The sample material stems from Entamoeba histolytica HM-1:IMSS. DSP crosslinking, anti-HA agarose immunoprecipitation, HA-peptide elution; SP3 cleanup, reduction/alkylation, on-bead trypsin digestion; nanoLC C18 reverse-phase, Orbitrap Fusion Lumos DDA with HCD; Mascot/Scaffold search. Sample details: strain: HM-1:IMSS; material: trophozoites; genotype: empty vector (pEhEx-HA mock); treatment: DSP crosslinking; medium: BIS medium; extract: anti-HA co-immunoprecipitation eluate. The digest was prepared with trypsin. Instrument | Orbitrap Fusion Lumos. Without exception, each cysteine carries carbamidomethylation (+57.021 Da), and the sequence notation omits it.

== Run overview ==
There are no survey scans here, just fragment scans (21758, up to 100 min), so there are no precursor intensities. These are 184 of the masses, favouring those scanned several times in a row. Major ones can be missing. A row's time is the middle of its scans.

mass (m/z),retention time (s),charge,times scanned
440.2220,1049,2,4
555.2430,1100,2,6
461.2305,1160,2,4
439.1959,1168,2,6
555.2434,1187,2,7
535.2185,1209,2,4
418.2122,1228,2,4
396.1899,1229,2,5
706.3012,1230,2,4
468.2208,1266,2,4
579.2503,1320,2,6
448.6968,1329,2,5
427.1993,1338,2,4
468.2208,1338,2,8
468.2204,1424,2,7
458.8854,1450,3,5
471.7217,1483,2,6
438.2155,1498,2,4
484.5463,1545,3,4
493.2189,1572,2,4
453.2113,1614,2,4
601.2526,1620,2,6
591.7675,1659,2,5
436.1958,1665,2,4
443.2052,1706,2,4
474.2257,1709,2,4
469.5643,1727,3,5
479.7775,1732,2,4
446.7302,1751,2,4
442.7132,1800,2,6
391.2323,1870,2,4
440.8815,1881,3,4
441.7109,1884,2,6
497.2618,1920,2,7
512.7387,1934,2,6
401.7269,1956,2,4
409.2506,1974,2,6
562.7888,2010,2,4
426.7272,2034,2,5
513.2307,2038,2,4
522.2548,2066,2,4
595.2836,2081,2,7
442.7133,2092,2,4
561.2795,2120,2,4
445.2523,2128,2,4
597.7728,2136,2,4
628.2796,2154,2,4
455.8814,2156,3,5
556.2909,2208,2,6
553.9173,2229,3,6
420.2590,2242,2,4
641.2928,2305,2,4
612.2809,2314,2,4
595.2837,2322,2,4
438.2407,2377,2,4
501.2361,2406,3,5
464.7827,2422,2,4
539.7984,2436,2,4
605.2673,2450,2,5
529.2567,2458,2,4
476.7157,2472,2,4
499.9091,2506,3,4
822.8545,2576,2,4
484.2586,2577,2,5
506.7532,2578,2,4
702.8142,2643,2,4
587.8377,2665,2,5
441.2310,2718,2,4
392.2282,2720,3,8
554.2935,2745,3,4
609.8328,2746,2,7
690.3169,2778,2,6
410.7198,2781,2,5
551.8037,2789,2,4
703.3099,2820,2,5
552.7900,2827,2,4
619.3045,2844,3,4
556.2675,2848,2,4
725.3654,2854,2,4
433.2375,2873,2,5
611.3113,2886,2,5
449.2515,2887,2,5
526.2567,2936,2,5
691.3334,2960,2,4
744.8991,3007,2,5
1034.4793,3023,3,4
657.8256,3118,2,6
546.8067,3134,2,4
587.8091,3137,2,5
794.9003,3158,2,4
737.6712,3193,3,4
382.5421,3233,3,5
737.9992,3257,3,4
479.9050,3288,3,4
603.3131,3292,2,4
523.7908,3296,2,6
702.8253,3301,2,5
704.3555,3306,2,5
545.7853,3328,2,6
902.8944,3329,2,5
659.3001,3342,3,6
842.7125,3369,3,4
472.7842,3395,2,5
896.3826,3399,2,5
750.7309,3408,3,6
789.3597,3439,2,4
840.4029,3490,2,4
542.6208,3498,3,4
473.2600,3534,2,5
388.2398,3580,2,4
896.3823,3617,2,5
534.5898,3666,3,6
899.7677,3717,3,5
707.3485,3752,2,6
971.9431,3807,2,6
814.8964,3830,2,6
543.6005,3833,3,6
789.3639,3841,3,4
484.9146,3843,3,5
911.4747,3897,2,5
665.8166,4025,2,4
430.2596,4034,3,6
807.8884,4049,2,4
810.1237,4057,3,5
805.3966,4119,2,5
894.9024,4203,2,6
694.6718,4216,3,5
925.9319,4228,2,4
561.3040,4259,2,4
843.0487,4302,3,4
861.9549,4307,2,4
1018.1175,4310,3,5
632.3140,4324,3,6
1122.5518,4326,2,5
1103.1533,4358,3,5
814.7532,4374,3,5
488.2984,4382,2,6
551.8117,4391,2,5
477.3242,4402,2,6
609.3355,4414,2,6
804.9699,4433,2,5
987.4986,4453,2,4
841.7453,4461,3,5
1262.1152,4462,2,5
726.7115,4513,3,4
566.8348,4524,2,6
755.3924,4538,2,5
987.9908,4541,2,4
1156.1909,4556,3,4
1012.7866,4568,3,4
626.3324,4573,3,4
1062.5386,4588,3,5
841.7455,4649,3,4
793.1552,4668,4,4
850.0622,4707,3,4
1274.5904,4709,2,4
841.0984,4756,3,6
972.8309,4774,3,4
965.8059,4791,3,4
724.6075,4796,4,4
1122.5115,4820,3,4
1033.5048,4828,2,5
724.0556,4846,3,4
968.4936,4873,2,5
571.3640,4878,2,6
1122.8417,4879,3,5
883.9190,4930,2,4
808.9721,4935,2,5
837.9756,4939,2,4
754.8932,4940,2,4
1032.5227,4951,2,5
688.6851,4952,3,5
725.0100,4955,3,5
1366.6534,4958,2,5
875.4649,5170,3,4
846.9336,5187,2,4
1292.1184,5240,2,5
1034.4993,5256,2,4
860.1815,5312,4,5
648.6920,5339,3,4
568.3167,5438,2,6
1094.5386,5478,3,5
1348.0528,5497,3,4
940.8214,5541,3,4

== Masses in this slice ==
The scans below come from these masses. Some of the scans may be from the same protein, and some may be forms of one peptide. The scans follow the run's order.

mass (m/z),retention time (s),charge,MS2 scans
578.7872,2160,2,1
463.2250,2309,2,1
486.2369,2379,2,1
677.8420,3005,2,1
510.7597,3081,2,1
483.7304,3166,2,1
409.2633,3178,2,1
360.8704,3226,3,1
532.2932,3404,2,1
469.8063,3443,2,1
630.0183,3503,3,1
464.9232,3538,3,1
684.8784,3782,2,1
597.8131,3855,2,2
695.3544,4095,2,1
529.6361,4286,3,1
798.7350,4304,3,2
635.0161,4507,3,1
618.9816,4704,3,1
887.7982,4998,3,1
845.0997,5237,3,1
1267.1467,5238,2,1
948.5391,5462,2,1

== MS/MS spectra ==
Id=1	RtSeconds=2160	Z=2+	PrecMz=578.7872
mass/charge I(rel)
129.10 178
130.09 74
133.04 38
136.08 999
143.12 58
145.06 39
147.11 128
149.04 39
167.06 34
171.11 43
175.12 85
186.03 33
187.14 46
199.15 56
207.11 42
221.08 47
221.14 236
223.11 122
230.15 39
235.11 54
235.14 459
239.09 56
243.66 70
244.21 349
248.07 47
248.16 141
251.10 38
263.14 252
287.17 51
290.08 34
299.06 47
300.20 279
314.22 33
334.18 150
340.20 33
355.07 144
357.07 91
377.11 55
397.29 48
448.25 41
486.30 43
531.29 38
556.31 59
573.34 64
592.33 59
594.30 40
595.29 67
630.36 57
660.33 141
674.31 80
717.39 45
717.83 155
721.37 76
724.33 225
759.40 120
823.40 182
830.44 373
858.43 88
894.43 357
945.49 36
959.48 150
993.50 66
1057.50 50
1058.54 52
Candidate peptides:
1) VYAVEM(ox)SSVR [0.99]
Protein: type I protein arginine methyltransferase (EHI_152460, C4LST3)
Explained peaks: 175.12: y1; 448.25: y4; 595.29: y5; 724.33: y6; 823.40: y7; 894.43: y8; 1057.50: y9; 263.14: b2; 334.18: b3; 531.29: y5-CH4SO; 660.33: y6-CH4SO; 759.40: y7-CH4SO; 830.44: y8-CH4SO; 993.50: y9-CH4SO; 235.14: a2; 136.08: Y immonium

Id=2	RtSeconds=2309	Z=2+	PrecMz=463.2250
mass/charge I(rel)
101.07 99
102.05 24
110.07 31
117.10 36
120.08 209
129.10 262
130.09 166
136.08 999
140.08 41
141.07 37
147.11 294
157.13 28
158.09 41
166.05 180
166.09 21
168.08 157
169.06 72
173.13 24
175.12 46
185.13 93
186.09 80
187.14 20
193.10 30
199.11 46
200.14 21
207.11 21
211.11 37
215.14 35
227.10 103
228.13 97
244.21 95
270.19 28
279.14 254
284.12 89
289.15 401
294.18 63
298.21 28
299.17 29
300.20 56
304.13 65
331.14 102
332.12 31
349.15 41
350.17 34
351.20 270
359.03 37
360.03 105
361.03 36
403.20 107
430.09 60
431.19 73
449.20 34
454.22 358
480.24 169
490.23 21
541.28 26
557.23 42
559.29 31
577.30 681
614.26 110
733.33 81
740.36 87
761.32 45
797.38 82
Candidate peptides:
1) QGYPEGFK [0.99]
Protein: GTP-binding protein (EHI_031410, C4M4L8)
Explained peaks: 147.11: y1; 294.18: y2; 351.20: y3; 480.24: y4; 577.30: y5; 289.15: y5++; 740.36: y6; 797.38: y7; 186.09: b2; 349.15: b3; 129.10: y1-H2O; 130.09: y1-NH3; 559.29: y5-H2O; 168.08: b2-H2O; 169.06: b2-NH3; 331.14: b3-H2O; 332.12: b3-NH3; 557.23: b5-H2O; 614.26: b6-H2O; 761.32: b7-H2O; 101.07: a1; 158.09: a2; 454.22: precursor-H2O++; 199.11: int PE-CO; 227.10: int PE; 284.12: int PEG; 431.19: int PEGF; 102.05: E immonium; 120.08: F immonium; 136.08: Y immonium

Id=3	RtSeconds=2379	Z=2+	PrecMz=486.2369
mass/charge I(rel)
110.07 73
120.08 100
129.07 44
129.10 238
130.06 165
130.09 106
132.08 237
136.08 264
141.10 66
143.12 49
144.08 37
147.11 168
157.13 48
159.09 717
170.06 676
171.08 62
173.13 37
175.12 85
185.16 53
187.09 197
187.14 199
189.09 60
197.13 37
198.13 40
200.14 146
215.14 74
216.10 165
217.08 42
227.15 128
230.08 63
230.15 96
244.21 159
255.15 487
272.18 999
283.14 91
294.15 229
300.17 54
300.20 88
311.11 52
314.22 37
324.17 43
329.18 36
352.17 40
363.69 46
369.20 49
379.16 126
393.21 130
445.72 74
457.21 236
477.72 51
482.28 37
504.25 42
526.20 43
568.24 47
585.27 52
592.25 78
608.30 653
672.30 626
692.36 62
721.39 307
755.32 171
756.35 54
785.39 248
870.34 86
Candidate peptides:
1) WISQYM(ox)K [0.99]
Protein: GTP-binding protein (EHI_031410, C4M4L8)
Explained peaks: 147.11: y1; 294.15: y2; 457.21: y3; 585.27: y4; 672.30: y5; 785.39: y6; 300.17: b2; 129.10: y1-H2O; 130.09: y1-NH3; 230.15: y2-CH4SO; 393.21: y3-CH4SO; 568.24: y4-NH3; 608.30: y5-CH4SO; 721.39: y6-CH4SO; 272.18: a2; 477.72: precursor-NH3++; 329.18: int ISQ; 379.16: int SQY; 526.20: int SQYM(ox); 136.08: Y immonium; 159.09: W immonium

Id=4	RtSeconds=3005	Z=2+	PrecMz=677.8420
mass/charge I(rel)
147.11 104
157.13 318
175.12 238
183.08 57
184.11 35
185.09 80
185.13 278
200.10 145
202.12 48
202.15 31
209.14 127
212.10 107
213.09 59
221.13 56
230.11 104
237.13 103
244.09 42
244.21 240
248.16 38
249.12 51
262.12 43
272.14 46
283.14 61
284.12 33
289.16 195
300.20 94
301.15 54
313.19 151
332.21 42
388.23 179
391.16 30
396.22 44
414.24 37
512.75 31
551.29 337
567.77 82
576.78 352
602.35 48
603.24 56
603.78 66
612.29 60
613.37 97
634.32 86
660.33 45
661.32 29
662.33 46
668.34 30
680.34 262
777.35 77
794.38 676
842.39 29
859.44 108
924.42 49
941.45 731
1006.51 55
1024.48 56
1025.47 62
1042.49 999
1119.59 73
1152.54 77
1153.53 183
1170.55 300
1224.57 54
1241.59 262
Candidate peptides:
1) IAQTFNEYVNR [0.99]
Protein: V-type proton ATPase subunit F (EHI_007940, C4LYD1)
Explained peaks: 175.12: y1; 289.16: y2; 388.23: y3; 551.29: y4; 680.34: y5; 794.38: y6; 941.45: y7; 1042.49: y8; 1170.55: y9; 1241.59: y10; 185.13: b2; 313.19: b3; 414.24: b4; 272.14: y2-NH3; 662.33: y5-H2O; 777.35: y6-NH3; 924.42: y7-NH3; 1024.48: y8-H2O; 1025.47: y8-NH3; 512.75: y8-H2O++; 1152.54: y9-H2O; 1153.53: y9-NH3; 576.78: y9-H2O++; 1224.57: y10-NH3; 612.29: y10-H2O++; 396.22: b4-H2O; 157.13: a2; 200.10: int AQ; 202.12: int QT-CO; 212.10: int QT-H2O; 221.13: int TF-CO; 230.11: int QT; 244.09: int NE; 249.12: int TF; 262.12: int FN; 283.14: int AQT-H2O; 301.15: int AQT; 391.16: int FNE
Probably mixed in: HVIFPCPTGVTK [z=2] - 147.11: y1; 237.13: b2; 248.16: y2; 602.35: y6; 859.44: y8; 1006.51: y9; 1119.59: y10

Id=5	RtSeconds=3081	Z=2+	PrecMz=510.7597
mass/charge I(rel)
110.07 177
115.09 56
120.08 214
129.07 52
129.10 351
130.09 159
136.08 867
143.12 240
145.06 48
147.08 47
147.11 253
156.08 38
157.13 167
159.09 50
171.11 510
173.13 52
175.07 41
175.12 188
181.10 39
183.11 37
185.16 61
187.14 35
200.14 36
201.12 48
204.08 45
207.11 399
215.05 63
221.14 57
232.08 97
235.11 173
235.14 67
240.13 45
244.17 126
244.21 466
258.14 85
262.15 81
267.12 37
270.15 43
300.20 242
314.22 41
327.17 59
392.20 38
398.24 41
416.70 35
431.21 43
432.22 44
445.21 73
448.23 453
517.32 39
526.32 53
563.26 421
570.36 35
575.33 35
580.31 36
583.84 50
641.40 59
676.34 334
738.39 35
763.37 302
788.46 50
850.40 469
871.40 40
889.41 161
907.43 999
Candidate peptides:
1) LGSSLDWSR [0.99]
Protein: valine--tRNA ligase (EHI_033680, C4M431)
Explained peaks: 175.12: y1; 262.15: y2; 448.23: y3; 563.26: y4; 676.34: y5; 763.37: y6; 850.40: y7; 907.43: y8; 171.11: b2; 258.14: b3; 431.21: y3-NH3; 416.70: y7-H2O++; 889.41: y8-H2O; 445.21: y8-H2O++; 240.13: b3-H2O; 327.17: b4-H2O; 143.12: a2; 145.06: int GS; 147.08: int SS-CO; 173.13: int SL-CO; 175.07: int SS; 183.11: int SL-H2O; 201.12: int SL; 159.09: W immonium

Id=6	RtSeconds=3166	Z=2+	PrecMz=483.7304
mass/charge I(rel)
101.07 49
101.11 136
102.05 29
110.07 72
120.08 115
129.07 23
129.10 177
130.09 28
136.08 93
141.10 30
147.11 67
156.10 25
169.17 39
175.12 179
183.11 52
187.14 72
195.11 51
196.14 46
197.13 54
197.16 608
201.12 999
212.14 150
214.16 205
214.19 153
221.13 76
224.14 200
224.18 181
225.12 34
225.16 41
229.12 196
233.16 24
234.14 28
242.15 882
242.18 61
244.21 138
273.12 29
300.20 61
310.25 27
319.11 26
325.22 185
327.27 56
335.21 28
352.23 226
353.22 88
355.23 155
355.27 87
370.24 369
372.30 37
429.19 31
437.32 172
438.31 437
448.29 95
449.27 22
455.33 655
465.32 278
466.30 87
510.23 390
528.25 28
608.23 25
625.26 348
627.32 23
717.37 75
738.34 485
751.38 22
Candidate peptides:
1) DILDGYDR [0.98]
Protein: V-type proton ATPase subunit F (EHI_007940, C4LYD1)
Explained peaks: 175.12: y1; 510.23: y4; 625.26: y5; 738.34: y6; 229.12: b2; 273.12: y2-NH3; 608.23: y5-NH3; 201.12: a2; 136.08: Y immonium

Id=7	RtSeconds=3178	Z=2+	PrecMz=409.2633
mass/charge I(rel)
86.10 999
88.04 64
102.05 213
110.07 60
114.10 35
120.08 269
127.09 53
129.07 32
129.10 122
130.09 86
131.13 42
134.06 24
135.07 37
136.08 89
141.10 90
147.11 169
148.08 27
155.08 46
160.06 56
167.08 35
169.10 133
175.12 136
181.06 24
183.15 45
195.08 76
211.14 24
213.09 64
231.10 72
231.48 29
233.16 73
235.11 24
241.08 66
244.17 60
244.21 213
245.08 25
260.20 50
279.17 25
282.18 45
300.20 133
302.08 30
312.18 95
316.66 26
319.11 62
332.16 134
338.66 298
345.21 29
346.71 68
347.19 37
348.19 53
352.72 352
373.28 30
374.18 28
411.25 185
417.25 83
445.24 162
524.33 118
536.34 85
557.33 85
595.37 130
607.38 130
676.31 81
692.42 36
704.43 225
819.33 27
Candidate peptides:
1) IPAYLIK [0.99]
Protein: valine--tRNA ligase (EHI_033680, C4M431)
Explained peaks: 147.11: y1; 260.20: y2; 373.28: y3; 536.34: y4; 607.38: y5; 704.43: y6; 352.72: y6++; 211.14: b2; 282.18: b3; 445.24: b4; 129.10: y1-H2O; 130.09: y1-NH3; 183.15: a2; 417.25: a4; 332.16: int PAY; 348.19: int AYL; 86.10: L/I immonium; 136.08: Y immonium

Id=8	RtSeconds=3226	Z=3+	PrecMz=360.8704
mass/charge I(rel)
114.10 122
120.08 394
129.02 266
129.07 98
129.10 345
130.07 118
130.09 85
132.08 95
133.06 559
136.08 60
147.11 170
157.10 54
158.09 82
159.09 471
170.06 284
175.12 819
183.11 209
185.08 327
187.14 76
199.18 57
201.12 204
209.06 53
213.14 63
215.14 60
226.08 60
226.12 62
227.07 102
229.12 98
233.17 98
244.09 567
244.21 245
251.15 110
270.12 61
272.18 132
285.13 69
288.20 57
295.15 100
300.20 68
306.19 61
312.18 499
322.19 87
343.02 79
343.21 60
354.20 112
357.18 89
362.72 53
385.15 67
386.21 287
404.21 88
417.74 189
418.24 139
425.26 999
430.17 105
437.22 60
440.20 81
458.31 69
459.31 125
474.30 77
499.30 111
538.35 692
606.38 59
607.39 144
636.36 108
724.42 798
Candidate peptides:
1) LDQWILHR [0.99]
Protein: valine--tRNA ligase (EHI_033680, C4M431)
Explained peaks: 175.12: y1; 312.18: y2; 425.26: y3; 213.14: y3++; 538.35: y4; 724.42: y5; 362.72: y5++; 229.12: b2; 357.18: b3; 158.09: y1-NH3; 295.15: y2-NH3; 354.20: y5-NH3++; 418.24: y6-NH3++; 201.12: a2; 244.09: int DQ; 251.15: int LH; 430.17: int DQW; 159.09: W immonium

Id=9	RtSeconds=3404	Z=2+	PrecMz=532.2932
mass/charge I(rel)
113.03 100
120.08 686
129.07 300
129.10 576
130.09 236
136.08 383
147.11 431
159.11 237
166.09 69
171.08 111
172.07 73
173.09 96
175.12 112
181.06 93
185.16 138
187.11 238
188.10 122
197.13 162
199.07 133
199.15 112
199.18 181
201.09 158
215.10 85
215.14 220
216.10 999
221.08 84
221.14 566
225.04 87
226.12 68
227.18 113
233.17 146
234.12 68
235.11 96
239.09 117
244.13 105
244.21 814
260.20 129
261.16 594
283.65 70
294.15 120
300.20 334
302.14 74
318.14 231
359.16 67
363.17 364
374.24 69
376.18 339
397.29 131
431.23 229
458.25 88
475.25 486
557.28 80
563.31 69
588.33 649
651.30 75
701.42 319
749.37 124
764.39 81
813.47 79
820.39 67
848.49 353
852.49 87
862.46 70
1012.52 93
Candidate peptides:
1) TNFLIVDNK [0.99]
Protein: V-type proton ATPase subunit F (EHI_007940, C4LYD1)
Explained peaks: 147.11: y1; 261.16: y2; 376.18: y3; 475.25: y4; 588.33: y5; 701.42: y6; 848.49: y7; 216.10: b2; 363.17: b3; 129.10: y1-H2O; 130.09: y1-NH3; 244.13: y2-NH3; 359.16: y3-NH3; 199.07: b2-NH3; 188.10: a2; 187.11: int VD-CO; 199.18: int LI-CO; 215.10: int VD; 227.18: int LI; 374.24: int FLI; 120.08: F immonium

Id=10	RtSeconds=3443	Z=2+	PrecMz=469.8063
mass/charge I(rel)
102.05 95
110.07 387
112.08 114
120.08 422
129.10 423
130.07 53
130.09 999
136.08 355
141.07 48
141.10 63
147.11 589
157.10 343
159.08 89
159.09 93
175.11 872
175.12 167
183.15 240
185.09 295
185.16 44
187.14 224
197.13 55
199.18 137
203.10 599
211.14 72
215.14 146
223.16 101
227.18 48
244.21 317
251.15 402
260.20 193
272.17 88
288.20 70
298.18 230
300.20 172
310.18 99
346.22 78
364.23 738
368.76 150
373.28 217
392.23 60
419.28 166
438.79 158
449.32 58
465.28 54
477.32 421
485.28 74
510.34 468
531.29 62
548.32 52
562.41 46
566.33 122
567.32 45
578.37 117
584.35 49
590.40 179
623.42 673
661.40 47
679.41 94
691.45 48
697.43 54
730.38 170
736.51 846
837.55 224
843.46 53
Candidate peptides:
1) TTLLHLLK [0.99]
Protein: GTP-binding protein (EHI_031410, C4M4L8)
Explained peaks: 147.11: y1; 260.20: y2; 373.28: y3; 510.34: y4; 623.42: y5; 736.51: y6; 368.76: y6++; 837.55: y7; 419.28: y7++; 203.10: b2; 566.33: b5; 679.41: b6; 129.10: y1-H2O; 130.09: y1-NH3; 185.09: b2-H2O; 298.18: b3-H2O; 548.32: b5-H2O; 661.40: b6-H2O; 175.11: a2; 187.14: int TL-CO; 197.13: int TL-H2O; 199.18: int LL-CO; 215.14: int TL; 223.16: int LH-CO; 227.18: int LL; 251.15: int LH; 364.23: int LLH; 465.28: int TLLH; 477.32: int LLHL; 110.07: H immonium

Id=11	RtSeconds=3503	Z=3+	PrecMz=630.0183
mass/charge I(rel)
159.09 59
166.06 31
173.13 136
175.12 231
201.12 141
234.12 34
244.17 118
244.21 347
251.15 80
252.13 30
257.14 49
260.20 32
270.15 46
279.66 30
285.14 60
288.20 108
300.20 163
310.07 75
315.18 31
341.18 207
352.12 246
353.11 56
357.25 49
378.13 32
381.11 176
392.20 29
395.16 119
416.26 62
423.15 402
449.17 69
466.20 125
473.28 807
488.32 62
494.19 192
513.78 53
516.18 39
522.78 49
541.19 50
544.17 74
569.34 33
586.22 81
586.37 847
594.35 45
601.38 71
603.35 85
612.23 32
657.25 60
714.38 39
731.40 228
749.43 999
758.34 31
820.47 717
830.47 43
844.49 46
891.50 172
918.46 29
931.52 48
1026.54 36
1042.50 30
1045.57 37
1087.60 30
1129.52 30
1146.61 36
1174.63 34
Candidate peptides:
1) LHLGHALTNSIQDTIVR [0.90]
Protein: valine--tRNA ligase (EHI_033680, C4M431)
Explained peaks: 175.12: y1; 488.32: y4; 603.35: y5; 731.40: y6; 844.49: y7; 931.52: y8; 1045.57: y9; 1146.61: y10; 251.15: b2; 279.66: b5++; 315.18: b6++; 522.78: b10++; 714.38: y6-NH3; 1026.54: b10-H2O; 513.78: b10-H2O++

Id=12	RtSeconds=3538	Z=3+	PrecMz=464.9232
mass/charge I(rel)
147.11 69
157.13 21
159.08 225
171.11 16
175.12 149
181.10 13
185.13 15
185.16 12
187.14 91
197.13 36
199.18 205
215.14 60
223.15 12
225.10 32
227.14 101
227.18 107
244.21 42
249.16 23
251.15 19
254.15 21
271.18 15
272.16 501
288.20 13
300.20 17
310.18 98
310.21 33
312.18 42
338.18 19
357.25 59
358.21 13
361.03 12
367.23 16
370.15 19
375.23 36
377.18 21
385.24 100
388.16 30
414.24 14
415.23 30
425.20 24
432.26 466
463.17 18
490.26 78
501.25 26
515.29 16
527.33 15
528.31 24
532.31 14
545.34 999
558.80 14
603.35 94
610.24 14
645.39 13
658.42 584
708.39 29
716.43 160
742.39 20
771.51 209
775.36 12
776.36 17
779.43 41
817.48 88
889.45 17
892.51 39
Candidate peptides:
1) IYSHLAGIIDYK [0.90]
Protein: valine--tRNA ligase (EHI_033680, C4M431)
Explained peaks: 147.11: y1; 310.18: y2; 425.20: y3; 708.39: y6; 779.43: y7; 892.51: y8; 515.29: y9++; 501.25: b4; 742.39: b7; 249.16: a2
Probably mixed in: SALIIGSIR [z=2] - 159.08: b2; 175.12: y1; 272.16: b3; 288.20: y2; 375.23: y3; 385.24: b4; 432.26: y4; 545.34: y5; 658.42: y6; 771.51: y7

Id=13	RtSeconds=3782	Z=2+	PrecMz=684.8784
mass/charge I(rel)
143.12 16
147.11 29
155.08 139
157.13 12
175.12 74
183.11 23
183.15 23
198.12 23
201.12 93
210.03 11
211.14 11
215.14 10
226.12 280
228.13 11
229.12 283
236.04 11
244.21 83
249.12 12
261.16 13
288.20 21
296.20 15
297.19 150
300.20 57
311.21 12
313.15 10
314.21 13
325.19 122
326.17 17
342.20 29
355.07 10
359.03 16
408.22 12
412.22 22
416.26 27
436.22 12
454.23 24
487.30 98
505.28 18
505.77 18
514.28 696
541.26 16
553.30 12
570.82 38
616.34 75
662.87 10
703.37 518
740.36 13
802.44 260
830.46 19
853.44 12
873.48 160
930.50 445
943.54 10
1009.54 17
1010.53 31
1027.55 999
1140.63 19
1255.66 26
Candidate peptides:
1) IDIPGAVSEAQLR [0.99]
Protein: GTP-binding protein (EHI_031410, C4M4L8)
Explained peaks: 175.12: y1; 288.20: y2; 416.26: y3; 487.30: y4; 616.34: y5; 703.37: y6; 802.44: y7; 873.48: y8; 930.50: y9; 1027.55: y10; 514.28: y10++; 1140.63: y11; 570.82: y11++; 1255.66: y12; 229.12: b2; 342.20: b3; 1009.54: y10-H2O; 1010.53: y10-NH3; 505.28: y10-H2O++; 201.12: a2; 314.21: a3; 155.08: int PG; 183.15: int IP-CO; 211.14: int IP; 226.12: int PGA; 228.13: int GAV; 325.19: int PGAV; 326.17: int DIP; 412.22: int PGAVS; 541.26: int PGAVSE; 505.77: y10-H2O++ 13C

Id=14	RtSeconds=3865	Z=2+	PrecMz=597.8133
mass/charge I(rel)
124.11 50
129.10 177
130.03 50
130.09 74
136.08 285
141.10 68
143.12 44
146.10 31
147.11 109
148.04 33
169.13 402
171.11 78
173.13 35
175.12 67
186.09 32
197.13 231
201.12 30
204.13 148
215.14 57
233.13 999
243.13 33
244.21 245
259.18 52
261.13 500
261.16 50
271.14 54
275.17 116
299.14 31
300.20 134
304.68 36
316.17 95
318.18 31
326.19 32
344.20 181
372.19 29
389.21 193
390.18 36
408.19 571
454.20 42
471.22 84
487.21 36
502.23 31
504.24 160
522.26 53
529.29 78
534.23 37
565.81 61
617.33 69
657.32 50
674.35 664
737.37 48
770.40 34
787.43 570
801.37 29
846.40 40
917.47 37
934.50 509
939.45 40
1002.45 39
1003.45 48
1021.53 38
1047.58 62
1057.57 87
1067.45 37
Candidate peptides:
1) M(ox)LFLGLDNAGK [0.99]
Protein: GTP-binding protein (EHI_031410, C4M4L8)
Explained peaks: 147.11: y1; 204.13: y2; 275.17: y3; 389.21: y4; 504.24: y5; 617.33: y6; 674.35: y7; 787.43: y8; 934.50: y9; 1047.58: y10; 261.13: b2; 408.19: b3; 129.10: y1-H2O; 130.09: y1-NH3; 372.19: y4-NH3; 487.21: y5-NH3; 657.32: y7-NH3; 770.40: y8-NH3; 917.47: y9-NH3; 197.13: b2-CH4SO; 344.20: b3-CH4SO; 390.18: b3-H2O; 233.13: a2; 565.81: precursor-CH4SO++; 143.12: int LG-CO; 171.11: int LG; 186.09: int NA; 261.16: int LF; 318.18: int FLG

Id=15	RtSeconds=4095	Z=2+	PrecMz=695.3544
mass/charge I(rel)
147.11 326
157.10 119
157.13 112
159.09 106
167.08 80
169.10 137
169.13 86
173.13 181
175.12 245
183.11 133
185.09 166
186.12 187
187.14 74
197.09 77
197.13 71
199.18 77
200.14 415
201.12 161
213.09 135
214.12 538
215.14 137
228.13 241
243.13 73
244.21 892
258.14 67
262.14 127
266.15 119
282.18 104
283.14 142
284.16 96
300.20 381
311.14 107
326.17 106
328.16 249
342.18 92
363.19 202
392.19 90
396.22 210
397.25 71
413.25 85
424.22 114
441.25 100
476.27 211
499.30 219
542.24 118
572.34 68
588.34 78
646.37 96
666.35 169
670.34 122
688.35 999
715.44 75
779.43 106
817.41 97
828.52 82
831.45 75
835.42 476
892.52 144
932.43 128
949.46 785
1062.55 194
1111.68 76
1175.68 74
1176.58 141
Candidate peptides:
1) GGVNINFPDLTDK [0.99]
Protein: Short chain dehydrogenase family protein (EHI_158310, C4M2F0)
Explained peaks: 147.11: y1; 262.14: y2; 363.19: y3; 476.27: y4; 688.35: y6; 835.42: y7; 949.46: y8; 1062.55: y9; 214.12: b3; 328.16: b4; 441.25: b5; 670.34: y6-H2O; 817.41: y7-H2O; 932.43: y8-NH3; 311.14: b4-NH3; 424.22: b5-NH3; 186.12: a3; 413.25: a5; 157.10: int GV; 185.09: int PD-CO; 187.14: int LT-CO; 197.13: int LT-H2O; 200.14: int NI-CO; 213.09: int PD; 215.14: int LT; 228.13: int NI; 326.17: int PDL; 342.18: int NIN; 542.24: int PDLTD

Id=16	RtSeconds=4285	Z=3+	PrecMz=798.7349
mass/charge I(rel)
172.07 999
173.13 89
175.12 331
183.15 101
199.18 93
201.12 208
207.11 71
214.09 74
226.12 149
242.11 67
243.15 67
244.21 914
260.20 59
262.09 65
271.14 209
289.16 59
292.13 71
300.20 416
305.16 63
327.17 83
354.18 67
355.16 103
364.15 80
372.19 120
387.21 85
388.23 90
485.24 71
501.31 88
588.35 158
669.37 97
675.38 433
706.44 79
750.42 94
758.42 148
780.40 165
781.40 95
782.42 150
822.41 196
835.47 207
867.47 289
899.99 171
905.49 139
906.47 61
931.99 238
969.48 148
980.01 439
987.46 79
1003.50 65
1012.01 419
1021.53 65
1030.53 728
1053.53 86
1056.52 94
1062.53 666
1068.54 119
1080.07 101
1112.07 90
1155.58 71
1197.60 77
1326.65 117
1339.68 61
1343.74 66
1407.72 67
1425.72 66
Candidate peptides:
1) GNVTCEGIRPIEVFM(ox)SSIVNR [0.99]
Protein: GTP-binding protein (EHI_031410, C4M4L8)
Explained peaks: 175.12: y1; 289.16: y2; 388.23: y3; 501.31: y4; 588.35: y5; 675.38: y6; 822.41: y7; 969.48: y8; 485.24: y8++; 1068.54: y9; 1407.72: y12; 782.42: y13++; 867.47: y15++; 931.99: y16++; 1012.01: y17++; 1062.53: y18++; 1112.07: y19++; 172.07: b2; 271.14: b3; 372.19: b4; 987.46: b9; 1197.60: b11; 1326.65: b12; 1425.72: b13; 1053.53: b19++; 758.42: y7-CH4SO; 905.49: y8-CH4SO; 1343.74: y12-CH4SO; 750.42: y13-CH4SO++; 835.47: y15-CH4SO++; 899.99: y16-CH4SO++; 980.01: y17-CH4SO++; 1003.50: y17-NH3++; 1030.53: y18-CH4SO++; 1080.07: y19-CH4SO++; 354.18: b4-H2O; 355.16: b4-NH3; 243.15: a3; 173.13: int VT-CO; 201.12: int VT; 262.09: int TC

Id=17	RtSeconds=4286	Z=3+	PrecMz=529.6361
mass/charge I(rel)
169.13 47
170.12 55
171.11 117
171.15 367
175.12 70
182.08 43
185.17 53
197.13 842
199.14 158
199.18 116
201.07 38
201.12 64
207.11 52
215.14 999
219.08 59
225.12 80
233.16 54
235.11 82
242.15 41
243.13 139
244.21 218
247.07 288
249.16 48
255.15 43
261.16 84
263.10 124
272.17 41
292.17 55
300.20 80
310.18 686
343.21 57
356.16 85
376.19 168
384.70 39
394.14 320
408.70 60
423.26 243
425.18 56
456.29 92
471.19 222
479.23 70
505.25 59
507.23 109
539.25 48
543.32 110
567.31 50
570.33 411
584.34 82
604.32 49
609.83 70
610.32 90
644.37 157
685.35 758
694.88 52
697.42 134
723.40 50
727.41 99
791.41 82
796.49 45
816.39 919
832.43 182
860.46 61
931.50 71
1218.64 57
Candidate peptides:
1) VVAVSSLAHLFTTNK [0.90]
Protein: Short chain dehydrogenase family protein (EHI_158310, C4M2F0)
Explained peaks: 261.16: y2; 610.32: y5; 723.40: y6; 860.46: y7; 931.50: y8; 1218.64: y11; 609.83: y11++; 694.88: y13++; 199.14: b2; 171.15: a2
Probably mixed in: KDVLQLVM(ox)TSLAPR [z=3] - 175.12: y1; 272.17: y2; 343.21: y3; 456.29: y4; 543.32: y5; 584.34: b5; 644.37: y6; 697.42: b6; 791.41: y7; 796.49: b7

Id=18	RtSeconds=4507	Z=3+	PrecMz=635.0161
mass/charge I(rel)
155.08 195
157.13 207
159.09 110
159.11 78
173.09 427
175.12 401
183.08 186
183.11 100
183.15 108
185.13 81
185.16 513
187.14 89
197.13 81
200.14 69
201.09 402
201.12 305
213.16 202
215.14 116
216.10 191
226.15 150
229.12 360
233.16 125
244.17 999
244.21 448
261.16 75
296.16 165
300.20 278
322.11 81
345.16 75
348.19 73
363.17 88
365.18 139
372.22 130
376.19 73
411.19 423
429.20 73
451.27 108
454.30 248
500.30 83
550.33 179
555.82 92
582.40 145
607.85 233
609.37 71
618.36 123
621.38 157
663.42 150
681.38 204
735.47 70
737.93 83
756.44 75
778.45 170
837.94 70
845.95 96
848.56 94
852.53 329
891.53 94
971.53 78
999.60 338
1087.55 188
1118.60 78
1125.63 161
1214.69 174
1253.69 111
Candidate peptides:
1) EALDLFSQFGNVKPIPK [0.99]
Protein: oligopeptidase A (EHI_185560, C4M8D6)
Explained peaks: 244.17: y2; 454.30: y4; 582.40: y5; 852.53: y8; 999.60: y9; 500.30: y9++; 1214.69: y11; 607.85: y11++; 681.38: y12++; 737.93: y13++; 201.09: b2; 429.20: b4; 226.15: y2-H2O; 555.82: y10-NH3++; 183.08: b2-H2O; 296.16: b3-H2O; 411.19: b4-H2O; 173.09: a2; 345.16: int FSQ-H2O; 348.19: int LFS; 363.17: int FSQ; 376.19: int DLF

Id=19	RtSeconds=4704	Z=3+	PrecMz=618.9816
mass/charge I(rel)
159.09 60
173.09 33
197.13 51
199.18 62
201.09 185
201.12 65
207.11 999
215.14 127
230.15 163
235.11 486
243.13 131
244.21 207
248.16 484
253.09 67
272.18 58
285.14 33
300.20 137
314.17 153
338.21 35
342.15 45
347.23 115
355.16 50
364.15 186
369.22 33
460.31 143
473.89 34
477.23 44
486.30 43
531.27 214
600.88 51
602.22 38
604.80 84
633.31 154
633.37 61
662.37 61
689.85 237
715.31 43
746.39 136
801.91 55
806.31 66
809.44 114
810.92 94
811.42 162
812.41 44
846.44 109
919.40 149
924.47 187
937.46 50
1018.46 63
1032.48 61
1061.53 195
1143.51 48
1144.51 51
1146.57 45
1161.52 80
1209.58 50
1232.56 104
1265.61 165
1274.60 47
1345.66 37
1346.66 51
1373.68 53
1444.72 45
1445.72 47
Candidate peptides:
1) YAELLGFHDFSDLVTK [0.99]
Protein: oligopeptidase A (EHI_185560, C4M8D6)
Explained peaks: 248.16: y2; 347.23: y3; 460.31: y4; 662.37: y6; 809.44: y7; 924.47: y8; 1061.53: y9; 531.27: y9++; 604.80: y10++; 1265.61: y11; 633.31: y11++; 689.85: y12++; 746.39: y13++; 810.92: y14++; 846.44: y15++; 235.11: b2; 364.15: b3; 477.23: b4; 230.15: y2-H2O; 801.91: y14-H2O++; 207.11: a2; 173.09: int AE-CO; 201.09: int AE; 201.12: int VT; 215.14: int EL-CO; 243.13: int EL; 253.09: int HD; 285.14: int FH; 314.17: int AEL; 342.15: int GFH; 811.42: y14++ 13C

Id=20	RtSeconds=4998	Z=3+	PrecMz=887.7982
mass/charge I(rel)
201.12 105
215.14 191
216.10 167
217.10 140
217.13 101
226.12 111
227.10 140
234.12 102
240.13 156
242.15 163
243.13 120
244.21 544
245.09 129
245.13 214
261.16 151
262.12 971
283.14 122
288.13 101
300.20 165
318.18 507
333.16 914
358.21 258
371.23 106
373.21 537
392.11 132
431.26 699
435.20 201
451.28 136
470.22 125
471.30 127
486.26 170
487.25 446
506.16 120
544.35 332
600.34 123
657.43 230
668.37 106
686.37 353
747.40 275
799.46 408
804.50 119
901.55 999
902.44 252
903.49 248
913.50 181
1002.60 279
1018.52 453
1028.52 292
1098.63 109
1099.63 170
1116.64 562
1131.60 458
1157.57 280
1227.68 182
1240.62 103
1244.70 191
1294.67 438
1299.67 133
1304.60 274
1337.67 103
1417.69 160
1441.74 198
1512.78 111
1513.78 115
Candidate peptides:
1) KELDSLLNDEM(ox)LQNTPFLILGNK [0.99]
Protein: GTP-binding protein (EHI_031410, C4M4L8)
Explained peaks: 261.16: y2; 318.18: y3; 431.26: y4; 544.35: y5; 657.43: y6; 804.50: y7; 901.55: y8; 451.28: y8++; 1002.60: y9; 1116.64: y10; 1244.70: y11; 371.23: b3; 486.26: b4; 686.37: b6; 799.46: b7; 913.50: b8; 1028.52: b9; 1157.57: b10; 1304.60: b11; 1417.69: b12; 1098.63: y10-H2O; 1227.68: y11-NH3; 240.13: b2-H2O; 201.12: int SL; 215.14: int EL-CO; 216.10: int NT; 217.13: int PF-CO; 242.15: int LQ; 243.13: int EL; 245.13: int PF; 358.21: int PFL; 392.11: int DEM(ox); 471.30: int PFLI; 506.16: int NDEM(ox)

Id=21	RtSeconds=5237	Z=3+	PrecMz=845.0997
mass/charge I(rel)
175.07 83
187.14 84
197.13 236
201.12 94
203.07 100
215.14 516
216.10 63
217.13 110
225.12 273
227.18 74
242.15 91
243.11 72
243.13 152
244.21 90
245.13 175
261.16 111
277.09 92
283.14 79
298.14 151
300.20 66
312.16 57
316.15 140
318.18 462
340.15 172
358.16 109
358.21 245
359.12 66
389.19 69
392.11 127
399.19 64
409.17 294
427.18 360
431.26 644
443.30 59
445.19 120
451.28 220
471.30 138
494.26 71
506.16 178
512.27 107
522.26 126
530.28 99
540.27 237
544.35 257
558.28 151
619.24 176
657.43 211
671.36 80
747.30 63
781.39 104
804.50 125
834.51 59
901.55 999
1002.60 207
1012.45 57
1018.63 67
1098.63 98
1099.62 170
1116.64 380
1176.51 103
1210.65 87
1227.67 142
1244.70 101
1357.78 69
Compared with scan 20, the neutral mass is about 128.10 Da lighter. Recurring here: scan 20's y5, y6, y7, y8, y8++, y9, y10 and y11. Shifted by that mass: that scan's b3 to 243.13 (b2 here), b4 to 358.16 (b3 here), b6 to 558.28 (b5 here), b7 to 671.36 (b6 here), b11 to 1176.51 (b10 here).
Candidate peptides:
1) ELDSLLNDEM(ox)LQNTPFLILGNK [0.99]
Protein: GTP-binding protein (EHI_031410, C4M4L8)
Explained peaks: 261.16: y2; 318.18: y3; 431.26: y4; 544.35: y5; 657.43: y6; 804.50: y7; 901.55: y8; 451.28: y8++; 1002.60: y9; 1116.64: y10; 1244.70: y11; 1357.78: y12; 243.13: b2; 358.16: b3; 445.19: b4; 558.28: b5; 671.36: b6; 1176.51: b10; 1098.63: y10-H2O; 1099.62: y10-NH3; 1227.67: y11-NH3; 225.12: b2-H2O; 340.15: b3-H2O; 427.18: b4-H2O; 540.27: b5-H2O; 1012.45: b9-NH3; 215.14: a2; 530.28: a5; 175.07: int DS-CO; 201.12: int SL; 203.07: int DS; 216.10: int NT; 217.13: int PF-CO; 227.18: int LL; 242.15: int LQ; 243.11: int QN; 245.13: int PF; 277.09: int EM(ox); 298.14: int LDS-H2O; 316.15: int LDS; 358.21: int PFL; 359.12: int NDE; 389.19: int M(ox)LQ; 392.11: int DEM(ox); 471.30: int PFLI; 506.16: int NDEM(ox)

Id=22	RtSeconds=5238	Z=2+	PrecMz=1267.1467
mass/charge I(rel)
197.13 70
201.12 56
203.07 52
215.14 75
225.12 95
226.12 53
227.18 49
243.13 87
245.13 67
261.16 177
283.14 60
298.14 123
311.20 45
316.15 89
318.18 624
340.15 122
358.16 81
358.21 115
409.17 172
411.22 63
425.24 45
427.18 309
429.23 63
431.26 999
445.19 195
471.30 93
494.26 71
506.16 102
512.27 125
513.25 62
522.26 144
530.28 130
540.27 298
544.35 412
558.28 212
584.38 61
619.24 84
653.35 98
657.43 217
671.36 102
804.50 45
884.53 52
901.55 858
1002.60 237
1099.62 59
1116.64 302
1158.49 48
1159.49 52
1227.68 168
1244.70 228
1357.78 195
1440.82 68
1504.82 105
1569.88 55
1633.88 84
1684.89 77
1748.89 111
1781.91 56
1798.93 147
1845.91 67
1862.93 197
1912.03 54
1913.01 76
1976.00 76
The same neutral mass as scan 21, in a different charge state and at about the same time. Shared peaks include scan 21's y5, y6, y7, y8, y9, y10, y11 and y12.
Candidate peptides:
1) ELDSLLNDEM(ox)LQNTPFLILGNK [0.99]
Protein: GTP-binding protein (EHI_031410, C4M4L8)
Explained peaks: 261.16: y2; 318.18: y3; 431.26: y4; 544.35: y5; 657.43: y6; 804.50: y7; 901.55: y8; 1002.60: y9; 1116.64: y10; 1244.70: y11; 1357.78: y12; 1504.82: y13; 1748.89: y15; 1862.93: y16; 1976.00: y17; 243.13: b2; 358.16: b3; 445.19: b4; 558.28: b5; 671.36: b6; 884.53: y8-NH3; 1099.62: y10-NH3; 1227.68: y11-NH3; 1440.82: y13-CH4SO; 1684.89: y15-CH4SO; 1798.93: y16-CH4SO; 1845.91: y16-NH3; 1912.03: y17-CH4SO; 225.12: b2-H2O; 340.15: b3-H2O; 427.18: b4-H2O; 540.27: b5-H2O; 653.35: b6-H2O; 1158.49: b10-H2O; 1159.49: b10-NH3; 215.14: a2; 530.28: a5; 201.12: int SL; 203.07: int DS; 227.18: int LL; 245.13: int PF; 298.14: int LDS-H2O; 316.15: int LDS; 358.21: int PFL; 429.23: int LDSL; 471.30: int PFLI; 506.16: int NDEM(ox); 584.38: int PFLIL

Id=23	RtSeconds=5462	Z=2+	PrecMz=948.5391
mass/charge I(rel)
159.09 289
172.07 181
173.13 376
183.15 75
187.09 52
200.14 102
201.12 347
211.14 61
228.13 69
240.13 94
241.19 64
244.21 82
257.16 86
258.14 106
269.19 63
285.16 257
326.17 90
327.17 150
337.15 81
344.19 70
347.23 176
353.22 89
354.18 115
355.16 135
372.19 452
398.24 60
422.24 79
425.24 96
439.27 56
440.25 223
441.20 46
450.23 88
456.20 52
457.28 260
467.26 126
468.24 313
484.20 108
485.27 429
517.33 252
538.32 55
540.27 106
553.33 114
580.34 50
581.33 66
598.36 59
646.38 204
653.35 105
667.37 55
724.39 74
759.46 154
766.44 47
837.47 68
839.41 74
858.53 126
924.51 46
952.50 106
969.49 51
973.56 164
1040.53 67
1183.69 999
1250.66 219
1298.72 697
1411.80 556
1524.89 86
Candidate peptides:
1) SLGNIIDPIDVIEGISLK [0.99]
Protein: valine--tRNA ligase (EHI_033680, C4M431)
Explained peaks: 347.23: y3; 517.33: y5; 646.38: y6; 759.46: y7; 858.53: y8; 973.56: y9; 1183.69: y11; 1298.72: y12; 1411.80: y13; 1524.89: y14; 201.12: b2; 258.14: b3; 372.19: b4; 485.27: b5; 598.36: b6; 240.13: b3-H2O; 354.18: b4-H2O; 355.16: b4-NH3; 467.26: b5-H2O; 468.24: b5-NH3; 580.34: b6-H2O; 581.33: b6-NH3; 173.13: a2; 344.19: a4; 457.28: a5; 172.07: int GN; 183.15: int PI-CO; 200.14: int NI-CO; 211.14: int PI; 228.13: int NI; 285.16: int LGN; 326.17: int IDP; 398.24: int LGNI; 425.24: int PIDV; 441.20: int DPID; 538.32: int PIDVI; 667.37: int PIDVIE

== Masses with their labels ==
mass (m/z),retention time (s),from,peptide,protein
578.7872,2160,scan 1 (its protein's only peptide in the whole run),VYAVEM(ox)SSVR,type I protein arginine methyltransferase (C4LST3) (rests on one peptide)
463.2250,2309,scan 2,QGYPEGFK,GTP-binding protein (C4M4L8)
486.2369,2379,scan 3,WISQYM(ox)K,GTP-binding protein (C4M4L8)
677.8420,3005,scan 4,IAQTFNEYVNR,V-type proton ATPase subunit F (C4LYD1)
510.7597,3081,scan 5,LGSSLDWSR,valine--tRNA ligase (C4M431)
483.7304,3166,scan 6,DILDGYDR,V-type proton ATPase subunit F (C4LYD1)
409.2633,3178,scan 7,IPAYLIK,valine--tRNA ligase (C4M431)
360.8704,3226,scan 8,LDQWILHR,valine--tRNA ligase (C4M431)
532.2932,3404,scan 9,TNFLIVDNK,V-type proton ATPase subunit F (C4LYD1)
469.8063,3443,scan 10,TTLLHLLK,GTP-binding protein (C4M4L8)
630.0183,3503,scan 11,LHLGHALTNSIQDTIVR,valine--tRNA ligase (C4M431)
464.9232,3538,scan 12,IYSHLAGIIDYK,valine--tRNA ligase (C4M431)
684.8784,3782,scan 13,IDIPGAVSEAQLR,GTP-binding protein (C4M4L8)
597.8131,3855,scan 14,M(ox)LFLGLDNAGK,GTP-binding protein (C4M4L8)
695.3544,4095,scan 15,GGVNINFPDLTDK,Short chain dehydrogenase family protein (C4M2F0)
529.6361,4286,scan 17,VVAVSSLAHLFTTNK,Short chain dehydrogenase family protein (C4M2F0)
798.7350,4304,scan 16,GNVTCEGIRPIEVFM(ox)SSIVNR,GTP-binding protein (C4M4L8)
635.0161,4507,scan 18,EALDLFSQFGNVKPIPK,oligopeptidase A (C4M8D6)
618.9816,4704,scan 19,YAELLGFHDFSDLVTK,oligopeptidase A (C4M8D6)
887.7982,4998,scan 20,KELDSLLNDEM(ox)LQNTPFLILGNK,GTP-binding protein (C4M4L8)
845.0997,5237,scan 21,ELDSLLNDEM(ox)LQNTPFLILGNK,GTP-binding protein (C4M4L8)
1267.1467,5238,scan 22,ELDSLLNDEM(ox)LQNTPFLILGNK,GTP-binding protein (C4M4L8)
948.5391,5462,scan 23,SLGNIIDPIDVIEGISLK,valine--tRNA ligase (C4M431)

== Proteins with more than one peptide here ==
- Scans 2, 3, 10, 13, 14, 16, 20, 21 and 22: 8 peptides of GTP-binding protein (EHI_031410, C4M4L8). These scans cover residues 23-41, 108-143 and 155-190 of its 190 residues.
- Scans 4, 6 and 9: 3 peptides of V-type proton ATPase subunit F (EHI_007940, C4LYD1). These scans cover residues 48-56, 62-72 and 90-97 of its 130 residues.
- Scans 5, 7, 8, 11, 12 and 23: 6 peptides of valine--tRNA ligase (EHI_033680, C4M431). These scans cover residues 139-155, 223-231, 524-530, 657-674, 774-781 and 973-984 of its 1050 residues.
- Scans 15 and 17: 2 peptides of Short chain dehydrogenase family protein (EHI_158310, C4M2F0). These scans cover residues 24-36 and 166-180 of its 311 residues.
- Scans 18 and 19: 2 peptides of oligopeptidase A (EHI_185560, C4M8D6). These scans cover residues 299-314 and 541-557 of its 710 residues.